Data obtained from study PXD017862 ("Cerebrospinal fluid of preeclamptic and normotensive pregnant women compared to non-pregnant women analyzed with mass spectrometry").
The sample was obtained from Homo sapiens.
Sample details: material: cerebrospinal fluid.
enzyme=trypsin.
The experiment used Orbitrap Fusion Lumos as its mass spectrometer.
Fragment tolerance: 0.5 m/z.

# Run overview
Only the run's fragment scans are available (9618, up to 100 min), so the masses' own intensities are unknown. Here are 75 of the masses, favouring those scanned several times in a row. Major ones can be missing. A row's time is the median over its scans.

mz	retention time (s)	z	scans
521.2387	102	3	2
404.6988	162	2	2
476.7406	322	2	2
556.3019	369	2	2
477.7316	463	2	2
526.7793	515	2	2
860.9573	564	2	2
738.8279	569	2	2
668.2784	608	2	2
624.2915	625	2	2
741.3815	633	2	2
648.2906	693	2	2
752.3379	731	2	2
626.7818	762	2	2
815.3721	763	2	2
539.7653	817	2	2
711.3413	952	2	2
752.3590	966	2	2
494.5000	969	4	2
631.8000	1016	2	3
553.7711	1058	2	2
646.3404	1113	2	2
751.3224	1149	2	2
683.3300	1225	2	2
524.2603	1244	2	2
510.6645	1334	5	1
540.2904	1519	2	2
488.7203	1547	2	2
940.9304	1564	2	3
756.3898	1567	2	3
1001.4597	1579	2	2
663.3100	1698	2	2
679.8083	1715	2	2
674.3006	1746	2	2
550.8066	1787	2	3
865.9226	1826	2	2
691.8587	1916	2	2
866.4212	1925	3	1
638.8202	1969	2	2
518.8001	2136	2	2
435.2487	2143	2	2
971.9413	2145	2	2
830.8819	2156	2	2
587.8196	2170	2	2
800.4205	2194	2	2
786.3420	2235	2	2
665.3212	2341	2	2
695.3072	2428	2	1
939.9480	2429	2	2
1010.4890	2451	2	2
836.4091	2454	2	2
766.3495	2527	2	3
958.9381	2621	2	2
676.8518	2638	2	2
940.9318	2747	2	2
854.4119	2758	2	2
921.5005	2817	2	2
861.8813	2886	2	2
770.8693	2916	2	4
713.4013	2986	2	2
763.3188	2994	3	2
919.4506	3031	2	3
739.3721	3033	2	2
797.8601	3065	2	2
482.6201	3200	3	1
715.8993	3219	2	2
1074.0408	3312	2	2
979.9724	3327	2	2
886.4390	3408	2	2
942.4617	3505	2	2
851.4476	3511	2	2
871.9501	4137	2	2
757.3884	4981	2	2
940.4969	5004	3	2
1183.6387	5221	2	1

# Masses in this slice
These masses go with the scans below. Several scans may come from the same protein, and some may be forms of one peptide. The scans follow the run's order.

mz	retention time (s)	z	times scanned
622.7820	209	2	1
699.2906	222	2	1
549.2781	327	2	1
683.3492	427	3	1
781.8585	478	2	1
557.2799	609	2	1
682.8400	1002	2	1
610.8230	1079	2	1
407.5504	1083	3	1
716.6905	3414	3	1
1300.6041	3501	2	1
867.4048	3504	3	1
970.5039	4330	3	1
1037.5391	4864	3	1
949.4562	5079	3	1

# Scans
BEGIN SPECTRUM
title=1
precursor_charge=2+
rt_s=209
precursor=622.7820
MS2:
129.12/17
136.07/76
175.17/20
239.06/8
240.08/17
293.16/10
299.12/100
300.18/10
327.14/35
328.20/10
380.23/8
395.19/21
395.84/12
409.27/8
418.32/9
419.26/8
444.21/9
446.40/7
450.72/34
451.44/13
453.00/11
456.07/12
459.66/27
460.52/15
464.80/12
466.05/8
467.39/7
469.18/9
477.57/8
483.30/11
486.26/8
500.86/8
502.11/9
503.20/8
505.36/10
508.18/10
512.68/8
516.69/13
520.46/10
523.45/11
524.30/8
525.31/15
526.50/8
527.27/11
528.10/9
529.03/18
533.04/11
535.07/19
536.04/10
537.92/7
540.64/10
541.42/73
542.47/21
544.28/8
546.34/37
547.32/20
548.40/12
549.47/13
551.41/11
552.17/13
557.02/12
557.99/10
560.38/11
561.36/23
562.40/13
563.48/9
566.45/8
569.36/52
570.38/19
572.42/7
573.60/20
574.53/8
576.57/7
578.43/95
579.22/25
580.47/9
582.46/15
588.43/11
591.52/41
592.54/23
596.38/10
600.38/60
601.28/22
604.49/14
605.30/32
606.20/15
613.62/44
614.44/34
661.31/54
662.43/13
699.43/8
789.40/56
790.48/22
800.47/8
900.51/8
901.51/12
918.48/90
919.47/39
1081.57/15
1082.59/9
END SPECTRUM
Plausible peptides: {"YYEKDQNER": "near certain"}
Protein: Ephrin type-A receptor 4 (EPHA4, P54764)
Ions assigned: y1 175.17 | y3 418.32 | y4 546.34 | y5 661.31 | y6 789.40 | y6(2+) 395.19 | y7 918.48 | y8 1081.57 | y8(2+) 541.42 | b2 327.14 | b3 456.07 | b5 699.43 | b4-H2O 566.45 | a2 299.12 | precursor-H2O(2+) 613.62 | y5+i 662.43 | y6+i 790.48 | y7+i 919.47 | y8+i 1082.59

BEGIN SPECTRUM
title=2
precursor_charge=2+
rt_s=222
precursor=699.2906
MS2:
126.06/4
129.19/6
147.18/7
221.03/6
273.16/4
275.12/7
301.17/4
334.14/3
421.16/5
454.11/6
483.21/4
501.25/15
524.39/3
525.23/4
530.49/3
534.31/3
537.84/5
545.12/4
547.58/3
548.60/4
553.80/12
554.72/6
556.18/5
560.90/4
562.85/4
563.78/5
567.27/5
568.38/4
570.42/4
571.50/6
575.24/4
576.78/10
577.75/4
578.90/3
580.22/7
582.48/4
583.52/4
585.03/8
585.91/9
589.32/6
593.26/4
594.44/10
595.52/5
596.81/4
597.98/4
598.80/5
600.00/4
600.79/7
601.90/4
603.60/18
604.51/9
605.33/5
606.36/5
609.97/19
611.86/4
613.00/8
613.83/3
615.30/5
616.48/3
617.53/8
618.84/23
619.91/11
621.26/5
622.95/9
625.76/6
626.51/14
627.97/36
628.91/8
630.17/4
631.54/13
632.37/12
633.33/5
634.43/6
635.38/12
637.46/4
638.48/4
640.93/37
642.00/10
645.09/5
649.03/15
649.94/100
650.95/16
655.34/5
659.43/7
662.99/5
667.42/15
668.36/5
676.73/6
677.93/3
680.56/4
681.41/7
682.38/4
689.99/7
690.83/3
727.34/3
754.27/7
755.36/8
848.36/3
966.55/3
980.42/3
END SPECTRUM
Plausible peptides: {"SDMVM[Oxidation]MHEHHK": "likely", "SDMVMM[Oxidation]HEHHK": "long shot"}
Same sequence; the site is what is uncertain.
Protein: Peptidyl-glycine alpha-amidating monooxygenase (PAM, P19021)
Ions assigned for the leading candidate: y1 147.18 | y3 421.16 | b3 334.14 | b5 580.22 | b7 848.36 | b10(2+) 626.51

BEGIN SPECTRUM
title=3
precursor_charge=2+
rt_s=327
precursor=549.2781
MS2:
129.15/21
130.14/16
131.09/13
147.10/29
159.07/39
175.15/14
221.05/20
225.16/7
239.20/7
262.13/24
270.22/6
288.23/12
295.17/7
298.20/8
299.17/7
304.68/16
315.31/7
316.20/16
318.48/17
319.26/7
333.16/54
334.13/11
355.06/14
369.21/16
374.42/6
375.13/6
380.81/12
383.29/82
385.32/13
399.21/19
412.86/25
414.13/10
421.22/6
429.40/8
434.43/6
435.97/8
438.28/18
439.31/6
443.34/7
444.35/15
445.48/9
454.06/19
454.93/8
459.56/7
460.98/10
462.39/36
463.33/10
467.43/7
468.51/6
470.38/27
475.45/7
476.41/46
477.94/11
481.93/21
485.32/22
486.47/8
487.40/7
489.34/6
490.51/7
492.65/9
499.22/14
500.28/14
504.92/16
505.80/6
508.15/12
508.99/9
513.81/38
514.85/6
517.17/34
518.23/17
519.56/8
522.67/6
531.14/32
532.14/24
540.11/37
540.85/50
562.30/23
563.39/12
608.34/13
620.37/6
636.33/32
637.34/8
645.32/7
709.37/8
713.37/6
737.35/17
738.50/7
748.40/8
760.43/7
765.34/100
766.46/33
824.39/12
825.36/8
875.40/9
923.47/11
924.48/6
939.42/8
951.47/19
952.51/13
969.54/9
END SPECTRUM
Plausible peptides: {"LRDNHEWK": "near certain"}
Protein: Ribonuclease T2 (RNASET2, O00584)
Ions assigned: y1 147.10 | y2 333.16 | y3 462.39 | y5 713.37 | b2 270.22 | b3 385.32 | b4 499.22 | b5 636.33 | b6 765.34 | b6(2+) 383.29 | b7 951.47 | b7(2+) 476.41 | y2-NH3 316.20 | precursor-H2O(2+) 540.11 | imm W 159.07 | y3+i 463.33 | b5+i 637.34 | b6+i 766.46 | b7+i 952.51

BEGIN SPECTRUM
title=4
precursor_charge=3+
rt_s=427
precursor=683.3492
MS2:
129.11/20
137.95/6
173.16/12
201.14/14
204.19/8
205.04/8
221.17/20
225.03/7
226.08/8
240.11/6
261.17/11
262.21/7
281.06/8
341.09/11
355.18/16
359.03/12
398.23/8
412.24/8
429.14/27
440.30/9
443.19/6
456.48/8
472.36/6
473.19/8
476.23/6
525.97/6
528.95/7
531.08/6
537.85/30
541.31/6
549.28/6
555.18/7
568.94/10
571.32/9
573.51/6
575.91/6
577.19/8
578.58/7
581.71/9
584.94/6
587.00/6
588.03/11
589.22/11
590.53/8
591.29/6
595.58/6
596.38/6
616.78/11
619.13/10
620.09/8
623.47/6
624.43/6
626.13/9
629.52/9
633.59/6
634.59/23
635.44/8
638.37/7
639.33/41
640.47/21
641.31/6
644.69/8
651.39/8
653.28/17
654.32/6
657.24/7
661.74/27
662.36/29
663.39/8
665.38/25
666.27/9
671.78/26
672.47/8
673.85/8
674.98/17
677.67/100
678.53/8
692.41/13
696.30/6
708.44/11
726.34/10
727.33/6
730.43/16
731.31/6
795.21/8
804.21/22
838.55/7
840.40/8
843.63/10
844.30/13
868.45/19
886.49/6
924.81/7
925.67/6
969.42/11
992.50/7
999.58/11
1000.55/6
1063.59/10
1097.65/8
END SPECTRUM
Plausible peptides: {"EALKFHPQKEAENQHNK": "near certain"}
Protein: Beta-1,4-glucuronyltransferase 1 (B4GAT1, O43505)
Ions assigned: y2 261.17 | y3 398.23 | y7 840.40 | y8 969.42 | y9 1097.65 | y9(2+) 549.28 | y11(2+) 661.74 | y12(2+) 730.43 | y13(2+) 804.21 | y15(3+) 616.78 | b2 201.14 | b6 726.34 | y1-H2O 129.11 | b5-H2O 571.32 | b6-H2O 708.44 | a2 173.16 | precursor-H2O(3+) 677.67 | b6+i 727.33

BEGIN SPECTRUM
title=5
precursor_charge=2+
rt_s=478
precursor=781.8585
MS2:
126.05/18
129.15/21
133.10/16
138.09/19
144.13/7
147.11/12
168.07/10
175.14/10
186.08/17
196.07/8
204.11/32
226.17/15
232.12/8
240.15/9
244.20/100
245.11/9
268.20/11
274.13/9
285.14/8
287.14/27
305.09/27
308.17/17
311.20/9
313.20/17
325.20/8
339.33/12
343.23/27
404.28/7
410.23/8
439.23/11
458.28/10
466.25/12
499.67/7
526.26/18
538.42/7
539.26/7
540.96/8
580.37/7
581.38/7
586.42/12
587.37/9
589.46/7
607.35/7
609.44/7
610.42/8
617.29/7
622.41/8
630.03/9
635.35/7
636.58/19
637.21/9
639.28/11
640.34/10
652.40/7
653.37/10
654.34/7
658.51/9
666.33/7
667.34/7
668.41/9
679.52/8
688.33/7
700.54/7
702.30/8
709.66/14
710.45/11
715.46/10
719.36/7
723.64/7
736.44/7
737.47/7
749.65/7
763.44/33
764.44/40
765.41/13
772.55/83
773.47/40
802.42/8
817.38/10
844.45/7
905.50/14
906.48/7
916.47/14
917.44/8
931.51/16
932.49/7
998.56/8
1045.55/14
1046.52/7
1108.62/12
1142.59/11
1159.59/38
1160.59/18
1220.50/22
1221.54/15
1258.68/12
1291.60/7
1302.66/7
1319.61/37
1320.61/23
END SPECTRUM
Plausible peptides: {"GSC[Carbamidomethyl]VNNSEEKDVPK": "near certain"}
Protein: Ephrin type-A receptor 4 (EPHA4, P54764)
Ions assigned: y1 147.11 | y2 244.20 | y3 343.23 | y4 458.28 | y5 586.42 | y6 715.46 | y7 844.45 | y8 931.51 | y8(2+) 466.25 | y9 1045.55 | y10 1159.59 | y10(2+) 580.37 | y11 1258.68 | y11(2+) 630.03 | b3 305.09 | b4 404.28 | b7 719.36 | b11 1220.50 | b12 1319.61 | y1-H2O 129.15 | y2-H2O 226.17 | y3-H2O 325.20 | y10-NH3 1142.59 | b3-H2O 287.14 | b7-NH3 702.30 | b12-NH3 1302.66 | a12 1291.60 | precursor-H2O(2+) 772.55 | y8+i 932.49 | y9+i 1046.52 | y10+i 1160.59 | b11+i 1221.54 | b12+i 1320.61

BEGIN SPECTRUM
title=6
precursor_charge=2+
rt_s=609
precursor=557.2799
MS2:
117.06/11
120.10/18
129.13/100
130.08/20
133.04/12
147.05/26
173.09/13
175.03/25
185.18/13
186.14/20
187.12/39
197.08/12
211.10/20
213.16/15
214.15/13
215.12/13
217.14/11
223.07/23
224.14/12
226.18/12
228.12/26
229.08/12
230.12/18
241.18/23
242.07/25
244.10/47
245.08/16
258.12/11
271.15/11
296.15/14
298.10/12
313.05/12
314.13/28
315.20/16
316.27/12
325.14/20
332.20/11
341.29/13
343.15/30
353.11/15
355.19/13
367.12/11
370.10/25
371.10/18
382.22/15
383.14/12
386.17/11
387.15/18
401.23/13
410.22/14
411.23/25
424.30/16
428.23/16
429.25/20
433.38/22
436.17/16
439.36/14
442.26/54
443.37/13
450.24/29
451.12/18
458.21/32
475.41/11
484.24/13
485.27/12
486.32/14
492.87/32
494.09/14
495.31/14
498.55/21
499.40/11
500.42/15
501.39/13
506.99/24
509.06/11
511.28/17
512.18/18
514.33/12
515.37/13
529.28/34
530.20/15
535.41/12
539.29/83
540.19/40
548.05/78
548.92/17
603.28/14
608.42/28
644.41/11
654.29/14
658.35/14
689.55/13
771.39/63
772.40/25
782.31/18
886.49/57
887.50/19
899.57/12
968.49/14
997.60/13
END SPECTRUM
Plausible peptides: {"VQDINDNAPK": "near certain"}
Protein: Cadherin-18 (CDH18, Q13634)
Ions assigned: y1 147.05 | y2 244.10 | y4 429.25 | y6 658.35 | y7 771.39 | y8 886.49 | b2 228.12 | b3 343.15 | y1-H2O 129.13 | y2-H2O 226.18 | y4-H2O 411.23 | b2-NH3 211.10 | b3-H2O 325.14 | b7-NH3 782.31 | a4 428.23 | y3 or a3 315.20 | precursor-H2O(2+) 548.05 | y7+i 772.40 | y8+i 887.50

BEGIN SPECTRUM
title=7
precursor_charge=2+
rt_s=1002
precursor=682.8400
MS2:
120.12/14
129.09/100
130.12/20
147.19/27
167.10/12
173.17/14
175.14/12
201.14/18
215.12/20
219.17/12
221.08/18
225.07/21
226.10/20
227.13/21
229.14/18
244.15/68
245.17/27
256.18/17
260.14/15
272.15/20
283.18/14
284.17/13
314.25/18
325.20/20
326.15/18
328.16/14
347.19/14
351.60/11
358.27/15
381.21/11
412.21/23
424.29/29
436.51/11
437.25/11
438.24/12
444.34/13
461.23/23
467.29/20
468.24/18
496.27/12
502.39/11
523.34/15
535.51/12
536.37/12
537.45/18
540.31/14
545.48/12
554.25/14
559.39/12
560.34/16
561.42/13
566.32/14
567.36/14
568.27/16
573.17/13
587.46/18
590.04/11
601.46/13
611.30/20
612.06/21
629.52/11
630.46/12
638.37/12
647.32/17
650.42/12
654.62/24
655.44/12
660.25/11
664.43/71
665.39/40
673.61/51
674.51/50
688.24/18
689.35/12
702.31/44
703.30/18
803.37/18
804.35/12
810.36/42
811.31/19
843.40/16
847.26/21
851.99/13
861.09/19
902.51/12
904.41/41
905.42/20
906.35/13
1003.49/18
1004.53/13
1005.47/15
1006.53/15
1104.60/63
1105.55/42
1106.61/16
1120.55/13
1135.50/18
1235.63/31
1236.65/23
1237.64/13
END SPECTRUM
Plausible peptides: {"EAAATYGTLNEPK": "very likely"}
Protein: Epithelial cell-transforming sequence 2 oncogene-like (ECT2L, Q008S8)
Ions assigned: y1 147.19 | y12 1235.63 | b2 201.14 | b3 272.15 | b5 444.34 | b7 664.43 | y1-H2O 129.09 | y2-NH3 227.13 | b4-H2O 325.20 | b11-NH3 1104.60 | a2 173.17 | y2 or a3 244.15 | precursor-H2O(2+) 673.61 | b7+i 665.39 | b11-NH3+i 1105.55 | y12+i 1236.65

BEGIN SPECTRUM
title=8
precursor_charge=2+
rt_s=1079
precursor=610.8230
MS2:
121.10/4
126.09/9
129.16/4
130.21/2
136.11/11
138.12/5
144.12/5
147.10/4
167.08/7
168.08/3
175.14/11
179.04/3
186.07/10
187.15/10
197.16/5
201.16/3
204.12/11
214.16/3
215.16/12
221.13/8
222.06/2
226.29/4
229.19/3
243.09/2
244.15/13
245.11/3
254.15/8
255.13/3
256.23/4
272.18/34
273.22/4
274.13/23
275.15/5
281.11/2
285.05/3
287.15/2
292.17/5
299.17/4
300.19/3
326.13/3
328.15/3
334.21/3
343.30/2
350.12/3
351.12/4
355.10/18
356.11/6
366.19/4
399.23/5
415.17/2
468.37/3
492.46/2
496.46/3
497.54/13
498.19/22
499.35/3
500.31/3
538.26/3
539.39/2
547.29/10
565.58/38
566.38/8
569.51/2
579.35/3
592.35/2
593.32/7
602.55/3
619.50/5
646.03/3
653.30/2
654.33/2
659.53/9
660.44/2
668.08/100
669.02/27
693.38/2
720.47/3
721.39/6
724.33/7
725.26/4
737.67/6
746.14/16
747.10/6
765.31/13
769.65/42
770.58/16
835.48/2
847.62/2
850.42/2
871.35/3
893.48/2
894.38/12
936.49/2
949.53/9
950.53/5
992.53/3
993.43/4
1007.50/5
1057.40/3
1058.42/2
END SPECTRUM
Plausible peptides: {"VEAANVHIDPR": "very likely"}
Protein: Cadherin-8 (CDH8, P55286)
Ions assigned: y1 175.14 | y7 850.42 | y9 992.53 | b2 229.19 | b7 721.39 | b9 949.53 | y2-H2O 254.15 | a2 201.16 | a4 343.30 | y2 or a3 272.18 | b9+i 950.53

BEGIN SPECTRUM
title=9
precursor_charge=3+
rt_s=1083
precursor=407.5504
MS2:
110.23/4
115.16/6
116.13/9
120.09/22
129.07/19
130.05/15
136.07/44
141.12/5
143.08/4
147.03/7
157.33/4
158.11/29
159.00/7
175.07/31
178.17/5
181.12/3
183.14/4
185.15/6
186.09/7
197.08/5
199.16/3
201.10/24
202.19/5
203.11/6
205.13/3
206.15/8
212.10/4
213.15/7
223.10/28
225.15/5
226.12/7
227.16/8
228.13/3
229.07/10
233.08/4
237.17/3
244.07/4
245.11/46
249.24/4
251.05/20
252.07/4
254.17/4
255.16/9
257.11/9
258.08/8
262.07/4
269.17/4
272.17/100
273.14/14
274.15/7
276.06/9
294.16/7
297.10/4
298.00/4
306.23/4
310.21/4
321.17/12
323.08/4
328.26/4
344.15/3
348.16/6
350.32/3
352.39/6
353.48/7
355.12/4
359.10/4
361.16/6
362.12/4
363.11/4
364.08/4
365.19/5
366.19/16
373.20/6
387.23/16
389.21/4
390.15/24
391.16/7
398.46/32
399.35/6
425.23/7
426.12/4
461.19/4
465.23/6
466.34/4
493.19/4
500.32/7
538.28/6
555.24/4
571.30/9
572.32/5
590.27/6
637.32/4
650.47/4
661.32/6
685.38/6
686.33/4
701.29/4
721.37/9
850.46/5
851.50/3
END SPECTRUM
Same neutral mass as scan 8, in a different charge state and at about the same time. Recurring here: that scan's b2, b7, y1 and y7.
Plausible peptides: {"VEAANVHIDPR": "near certain"}
Protein: Cadherin-8 (CDH8, P55286)
Ions assigned: y1 175.07 | y2 272.17 | y3 387.23 | y4 500.32 | y5 637.32 | y7 850.46 | b2 229.07 | b7 721.37 | y1-NH3 158.11 | y2-NH3 255.16 | a2 201.10

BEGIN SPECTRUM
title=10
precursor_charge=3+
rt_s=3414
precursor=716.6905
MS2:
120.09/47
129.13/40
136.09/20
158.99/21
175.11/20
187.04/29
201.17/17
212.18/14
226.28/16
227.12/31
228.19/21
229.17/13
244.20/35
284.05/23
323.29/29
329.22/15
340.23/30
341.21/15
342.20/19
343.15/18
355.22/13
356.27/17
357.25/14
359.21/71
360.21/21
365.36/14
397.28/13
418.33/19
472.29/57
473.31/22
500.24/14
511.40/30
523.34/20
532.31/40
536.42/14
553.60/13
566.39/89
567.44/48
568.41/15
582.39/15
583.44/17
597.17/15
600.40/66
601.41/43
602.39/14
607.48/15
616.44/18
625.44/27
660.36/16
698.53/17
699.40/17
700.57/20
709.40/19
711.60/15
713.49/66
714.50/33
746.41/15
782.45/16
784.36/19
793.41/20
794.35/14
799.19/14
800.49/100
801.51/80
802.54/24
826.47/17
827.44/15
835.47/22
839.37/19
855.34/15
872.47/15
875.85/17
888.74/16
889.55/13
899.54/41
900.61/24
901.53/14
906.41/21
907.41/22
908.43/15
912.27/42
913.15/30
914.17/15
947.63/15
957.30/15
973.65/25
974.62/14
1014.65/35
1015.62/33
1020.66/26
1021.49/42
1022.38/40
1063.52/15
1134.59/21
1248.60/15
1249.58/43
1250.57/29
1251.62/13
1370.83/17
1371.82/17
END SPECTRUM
Plausible peptides: {"DAPDHQELNLDVSLQLPSR with an M+1 precursor": "very likely"}
Protein: Complement C3 (C3, P01024)
Ions assigned: y1 175.11 | y3 359.21 | y4 472.29 | y5 600.40 | y6 713.49 | y7 800.49 | y8 899.54 | y9 1014.65 | b2 187.04 | b3 284.05 | b7 793.41 | b7(2+) 397.28 | b8 906.41 | b11 1248.60 | y2-H2O 244.20 | y3-NH3 342.20 | y5-H2O 582.39 | y7-H2O 782.45 | y3+i 360.21 | y4+i 473.31 | y6+i 714.50 | y8+i 900.61

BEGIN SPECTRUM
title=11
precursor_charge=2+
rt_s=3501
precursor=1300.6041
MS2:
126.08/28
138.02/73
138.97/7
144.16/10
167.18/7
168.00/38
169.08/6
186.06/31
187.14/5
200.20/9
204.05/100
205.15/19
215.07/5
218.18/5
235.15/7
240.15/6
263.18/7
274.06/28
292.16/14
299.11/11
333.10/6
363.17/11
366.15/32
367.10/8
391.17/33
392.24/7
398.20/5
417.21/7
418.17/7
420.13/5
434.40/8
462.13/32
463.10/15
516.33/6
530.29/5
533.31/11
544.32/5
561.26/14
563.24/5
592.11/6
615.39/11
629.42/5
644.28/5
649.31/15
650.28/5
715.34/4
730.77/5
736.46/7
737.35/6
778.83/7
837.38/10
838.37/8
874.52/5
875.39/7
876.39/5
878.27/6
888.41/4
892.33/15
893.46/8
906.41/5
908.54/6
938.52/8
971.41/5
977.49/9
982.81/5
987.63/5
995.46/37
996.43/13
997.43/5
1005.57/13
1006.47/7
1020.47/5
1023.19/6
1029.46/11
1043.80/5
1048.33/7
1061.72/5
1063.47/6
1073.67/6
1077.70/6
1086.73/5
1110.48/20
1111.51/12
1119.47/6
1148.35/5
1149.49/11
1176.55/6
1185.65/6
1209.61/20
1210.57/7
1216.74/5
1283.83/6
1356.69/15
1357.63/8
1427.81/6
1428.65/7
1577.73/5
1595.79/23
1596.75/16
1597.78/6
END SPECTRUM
Plausible peptides: {"VYQAVTDDLPAAFVDGTTSGGDSDAK": "near certain"}
Protein: Repulsive guidance molecule B (RGMB, Q6NW40)
Ions assigned: y2 218.18 | y3 333.10 | y4 420.13 | y6 592.11 | y7 649.31 | y8 736.46 | y9 837.38 | y10 938.52 | y11 995.46 | y12 1110.48 | y13 1209.61 | y14 1356.69 | y15 1427.81 | y17 1595.79 | y21(2+) 1020.47 | b2 263.18 | b3 391.17 | b4 462.13 | b5 561.26 | b8 892.33 | b9 1005.57 | y2-H2O 200.20 | b5-NH3 544.32 | b6-H2O 644.28 | b8-H2O 874.52 | b8-NH3 875.39 | b9-H2O 987.63 | a2 235.15 | a3 363.17 | a4 434.40 | a5 533.31 | a12 1216.74 | a9 or y11-H2O 977.49 | b3+i 392.24 | y7+i 650.28 | b8-NH3+i 876.39 | b8+i 893.46 | y11+i 996.43 | b9+i 1006.47 | y12+i 1111.51 | y13+i 1210.57 | y14+i 1357.63 | y17+i 1596.75

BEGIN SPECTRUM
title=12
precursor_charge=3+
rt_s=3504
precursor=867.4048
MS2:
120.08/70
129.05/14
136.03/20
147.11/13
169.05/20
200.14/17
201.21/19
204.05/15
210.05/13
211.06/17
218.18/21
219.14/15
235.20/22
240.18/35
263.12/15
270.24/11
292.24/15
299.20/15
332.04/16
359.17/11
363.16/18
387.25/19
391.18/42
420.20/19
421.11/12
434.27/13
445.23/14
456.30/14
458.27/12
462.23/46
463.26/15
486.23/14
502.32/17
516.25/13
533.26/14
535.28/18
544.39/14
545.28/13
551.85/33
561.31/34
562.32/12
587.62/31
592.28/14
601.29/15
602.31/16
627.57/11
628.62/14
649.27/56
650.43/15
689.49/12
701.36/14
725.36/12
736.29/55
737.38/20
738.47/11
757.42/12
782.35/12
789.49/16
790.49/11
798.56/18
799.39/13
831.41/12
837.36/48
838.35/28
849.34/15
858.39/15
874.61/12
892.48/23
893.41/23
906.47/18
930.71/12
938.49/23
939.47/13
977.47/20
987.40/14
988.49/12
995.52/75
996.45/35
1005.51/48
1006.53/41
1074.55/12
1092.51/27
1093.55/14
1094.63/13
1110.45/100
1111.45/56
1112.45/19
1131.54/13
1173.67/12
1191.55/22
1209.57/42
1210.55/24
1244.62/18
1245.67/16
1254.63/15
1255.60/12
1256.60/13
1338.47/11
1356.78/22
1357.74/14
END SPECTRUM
Same neutral mass as scan 11, at another charge and at about the same time. The peaks in common include scan 11's y6, y7, y8, y9, y10, y11, y12 and y13.
Plausible peptides: {"VYQAVTDDLPAAFVDGTTSGGDSDAK": "near certain"}
Protein: Repulsive guidance molecule B (RGMB, Q6NW40)
Ions assigned: y1 147.11 | y2 218.18 | y4 420.20 | y5 535.28 | y6 592.28 | y7 649.27 | y8 736.29 | y9 837.36 | y10 938.49 | y11 995.52 | y12 1110.45 | y13 1209.57 | y17(2+) 798.56 | b2 263.12 | b3 391.18 | b4 462.23 | b5 561.31 | b8 892.48 | b9 1005.51 | b10(2+) 551.85 | b11 1173.67 | b12 1244.62 | y2-H2O 200.14 | b4-NH3 445.23 | a2 235.20 | a3 363.16 | a4 434.27 | a10 1074.55 | y11-H2O or a9 977.47 | imm F 120.08 | imm Y 136.03 | b4+i 463.26 | b5+i 562.32 | y7+i 650.43 | y8+i 737.38 | y9+i 838.35 | y10+i 939.47 | y11+i 996.45 | y12+i 1111.45 | y13+i 1210.55 | b12+i 1245.67

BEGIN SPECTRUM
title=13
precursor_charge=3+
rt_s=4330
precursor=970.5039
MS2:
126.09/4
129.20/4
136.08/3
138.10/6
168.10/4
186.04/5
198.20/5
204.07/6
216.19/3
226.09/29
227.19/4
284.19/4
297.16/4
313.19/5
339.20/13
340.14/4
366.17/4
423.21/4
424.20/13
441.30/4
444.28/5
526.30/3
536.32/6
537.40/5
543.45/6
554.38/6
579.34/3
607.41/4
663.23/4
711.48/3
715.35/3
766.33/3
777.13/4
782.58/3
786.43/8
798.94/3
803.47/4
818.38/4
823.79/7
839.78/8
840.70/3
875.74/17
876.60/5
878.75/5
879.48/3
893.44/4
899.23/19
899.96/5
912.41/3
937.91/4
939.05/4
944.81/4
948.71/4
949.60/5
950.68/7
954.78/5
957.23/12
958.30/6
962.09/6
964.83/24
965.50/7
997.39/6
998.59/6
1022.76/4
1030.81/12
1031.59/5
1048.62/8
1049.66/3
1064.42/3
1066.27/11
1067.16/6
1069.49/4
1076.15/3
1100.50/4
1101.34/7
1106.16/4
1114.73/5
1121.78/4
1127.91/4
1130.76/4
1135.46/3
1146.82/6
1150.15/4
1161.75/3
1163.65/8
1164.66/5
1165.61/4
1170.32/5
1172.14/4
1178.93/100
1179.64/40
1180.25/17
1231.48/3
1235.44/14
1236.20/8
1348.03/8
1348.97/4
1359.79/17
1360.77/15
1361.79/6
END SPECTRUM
Plausible peptides: {"QSPQLPQAFYPVGHPVDVSFGDLLAAR": "near certain"}
Protein: Peptidyl-glycine alpha-amidating monooxygenase (PAM, P19021)
Ions assigned: y5 543.45 | y7 715.35 | y9 949.60 | y10 1048.62 | y11 1163.65 | y13 1359.79 | y17(2+) 875.74 | y18(2+) 957.23 | y19(2+) 1030.81 | y20(2+) 1066.27 | y22(2+) 1178.93 | y22(3+) 786.43 | y23(2+) 1235.44 | y25(3+) 899.23 | b2 216.19 | b3 313.19 | b4 441.30 | b5 554.38 | b4-NH3 424.20 | b5-H2O 536.32 | precursor-H2O(3+) 964.83 | imm Y 136.08 | y10+i 1049.66 | y11+i 1164.66 | y13+i 1360.77

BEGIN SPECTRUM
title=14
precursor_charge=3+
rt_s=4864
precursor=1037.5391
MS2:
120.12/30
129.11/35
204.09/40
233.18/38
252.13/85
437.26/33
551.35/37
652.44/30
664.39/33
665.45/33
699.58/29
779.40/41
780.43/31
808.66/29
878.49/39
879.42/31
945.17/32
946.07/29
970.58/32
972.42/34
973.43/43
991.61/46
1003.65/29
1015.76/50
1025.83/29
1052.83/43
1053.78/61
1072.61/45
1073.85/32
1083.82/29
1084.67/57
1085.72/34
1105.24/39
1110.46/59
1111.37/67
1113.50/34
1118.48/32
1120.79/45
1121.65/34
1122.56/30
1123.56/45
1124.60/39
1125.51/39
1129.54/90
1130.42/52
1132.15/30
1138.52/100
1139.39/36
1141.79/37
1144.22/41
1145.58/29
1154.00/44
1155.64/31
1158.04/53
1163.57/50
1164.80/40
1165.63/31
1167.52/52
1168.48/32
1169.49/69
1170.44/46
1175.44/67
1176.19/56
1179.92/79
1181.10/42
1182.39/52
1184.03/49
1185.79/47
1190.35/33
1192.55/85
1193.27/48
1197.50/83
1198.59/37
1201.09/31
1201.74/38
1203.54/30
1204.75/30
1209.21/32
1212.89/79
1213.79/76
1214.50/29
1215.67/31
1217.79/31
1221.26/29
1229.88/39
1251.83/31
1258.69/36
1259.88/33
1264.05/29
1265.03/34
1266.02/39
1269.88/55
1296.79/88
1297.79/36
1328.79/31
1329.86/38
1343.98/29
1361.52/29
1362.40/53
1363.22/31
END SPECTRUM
Plausible peptides: {"LFQGQLSGLYYDGLKVLNMAAENNPNIK": "very likely"}
Protein: Neurexin-3 (NRXN3, Q9Y4C0)
Ions assigned: y6 699.58 | y9 970.58 | y11 1215.67 | y12 1328.79 | y19(2+) 1083.82 | y21(2+) 1169.49 | y22(2+) 1212.89 | y25(2+) 1361.52 | b23(2+) 1264.05 | a2 233.18 | imm F 120.12

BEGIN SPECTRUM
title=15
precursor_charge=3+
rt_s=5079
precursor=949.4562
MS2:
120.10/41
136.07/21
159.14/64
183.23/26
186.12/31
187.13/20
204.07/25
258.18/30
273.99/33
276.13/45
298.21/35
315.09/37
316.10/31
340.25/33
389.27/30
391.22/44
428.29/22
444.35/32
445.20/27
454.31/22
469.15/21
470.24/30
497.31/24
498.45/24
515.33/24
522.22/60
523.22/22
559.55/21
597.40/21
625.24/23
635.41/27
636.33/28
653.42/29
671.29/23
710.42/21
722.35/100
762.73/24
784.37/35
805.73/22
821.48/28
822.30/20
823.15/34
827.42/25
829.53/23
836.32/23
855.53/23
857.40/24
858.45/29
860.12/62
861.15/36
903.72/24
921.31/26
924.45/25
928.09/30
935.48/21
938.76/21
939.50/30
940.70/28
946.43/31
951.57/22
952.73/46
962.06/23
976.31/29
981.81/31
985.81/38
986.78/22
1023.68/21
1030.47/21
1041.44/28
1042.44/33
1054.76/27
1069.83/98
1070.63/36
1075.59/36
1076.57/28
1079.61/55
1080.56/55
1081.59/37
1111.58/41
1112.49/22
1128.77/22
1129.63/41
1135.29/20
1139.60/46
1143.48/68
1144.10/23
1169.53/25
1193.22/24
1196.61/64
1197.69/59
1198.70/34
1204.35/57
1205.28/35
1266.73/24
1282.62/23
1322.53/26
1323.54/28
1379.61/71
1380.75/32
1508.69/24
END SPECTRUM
Plausible peptides: {"SVQGELGWIASPLEGGWEEVSIMDEK": "near certain"}
Protein: Ephrin type-A receptor 4 (EPHA4, P54764)
Ions assigned: y2 276.13 | y3 391.22 | y4 522.22 | y5 635.41 | y6 722.35 | y7 821.48 | y9 1079.61 | y11 1322.53 | y12 1379.61 | y13 1508.69 | y15(2+) 860.12 | y16(2+) 903.72 | y23(2+) 1266.73 | b3 315.09 | b7 671.29 | b8 857.40 | b10 1041.44 | y2-H2O 258.18 | b11-NH3 1111.58 | imm W 159.14 | y4+i 523.22 | b11-NH3+i 1112.49 | y12+i 1380.75

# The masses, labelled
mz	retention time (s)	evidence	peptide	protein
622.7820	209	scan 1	YYEKDQNER	EPHA4
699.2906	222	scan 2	SDMVM[Oxidation]MHEHHK (site uncertain)	PAM
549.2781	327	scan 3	LRDNHEWK	RNASET2
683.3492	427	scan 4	EALKFHPQKEAENQHNK	B4GAT1
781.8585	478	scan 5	GSC[Carbamidomethyl]VNNSEEKDVPK	EPHA4
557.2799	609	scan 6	VQDINDNAPK	CDH18
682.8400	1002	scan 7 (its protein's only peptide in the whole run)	EAAATYGTLNEPK	ECT2L (rests on one peptide)
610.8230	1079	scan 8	VEAANVHIDPR	CDH8
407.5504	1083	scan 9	VEAANVHIDPR	CDH8
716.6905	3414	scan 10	DAPDHQELNLDVSLQLPSR with an M+1 precursor	C3
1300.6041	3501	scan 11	VYQAVTDDLPAAFVDGTTSGGDSDAK	RGMB
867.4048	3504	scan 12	VYQAVTDDLPAAFVDGTTSGGDSDAK	RGMB
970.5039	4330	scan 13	QSPQLPQAFYPVGHPVDVSFGDLLAAR	PAM
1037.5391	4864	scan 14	LFQGQLSGLYYDGLKVLNMAAENNPNIK	NRXN3
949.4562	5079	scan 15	SVQGELGWIASPLEGGWEEVSIMDEK	EPHA4

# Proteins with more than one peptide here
- Scans 1, 5 and 15: 3 peptides of Ephrin type-A receptor 4 (EPHA4, P54764). These scans cover residues 38-63, 231-244 and 478-486 of its 986 residues.
- Scans 2 and 13: 2 peptides of Peptidyl-glycine alpha-amidating monooxygenase (PAM, P19021). These scans cover residues 261-287 and 353-363 of its 973 residues.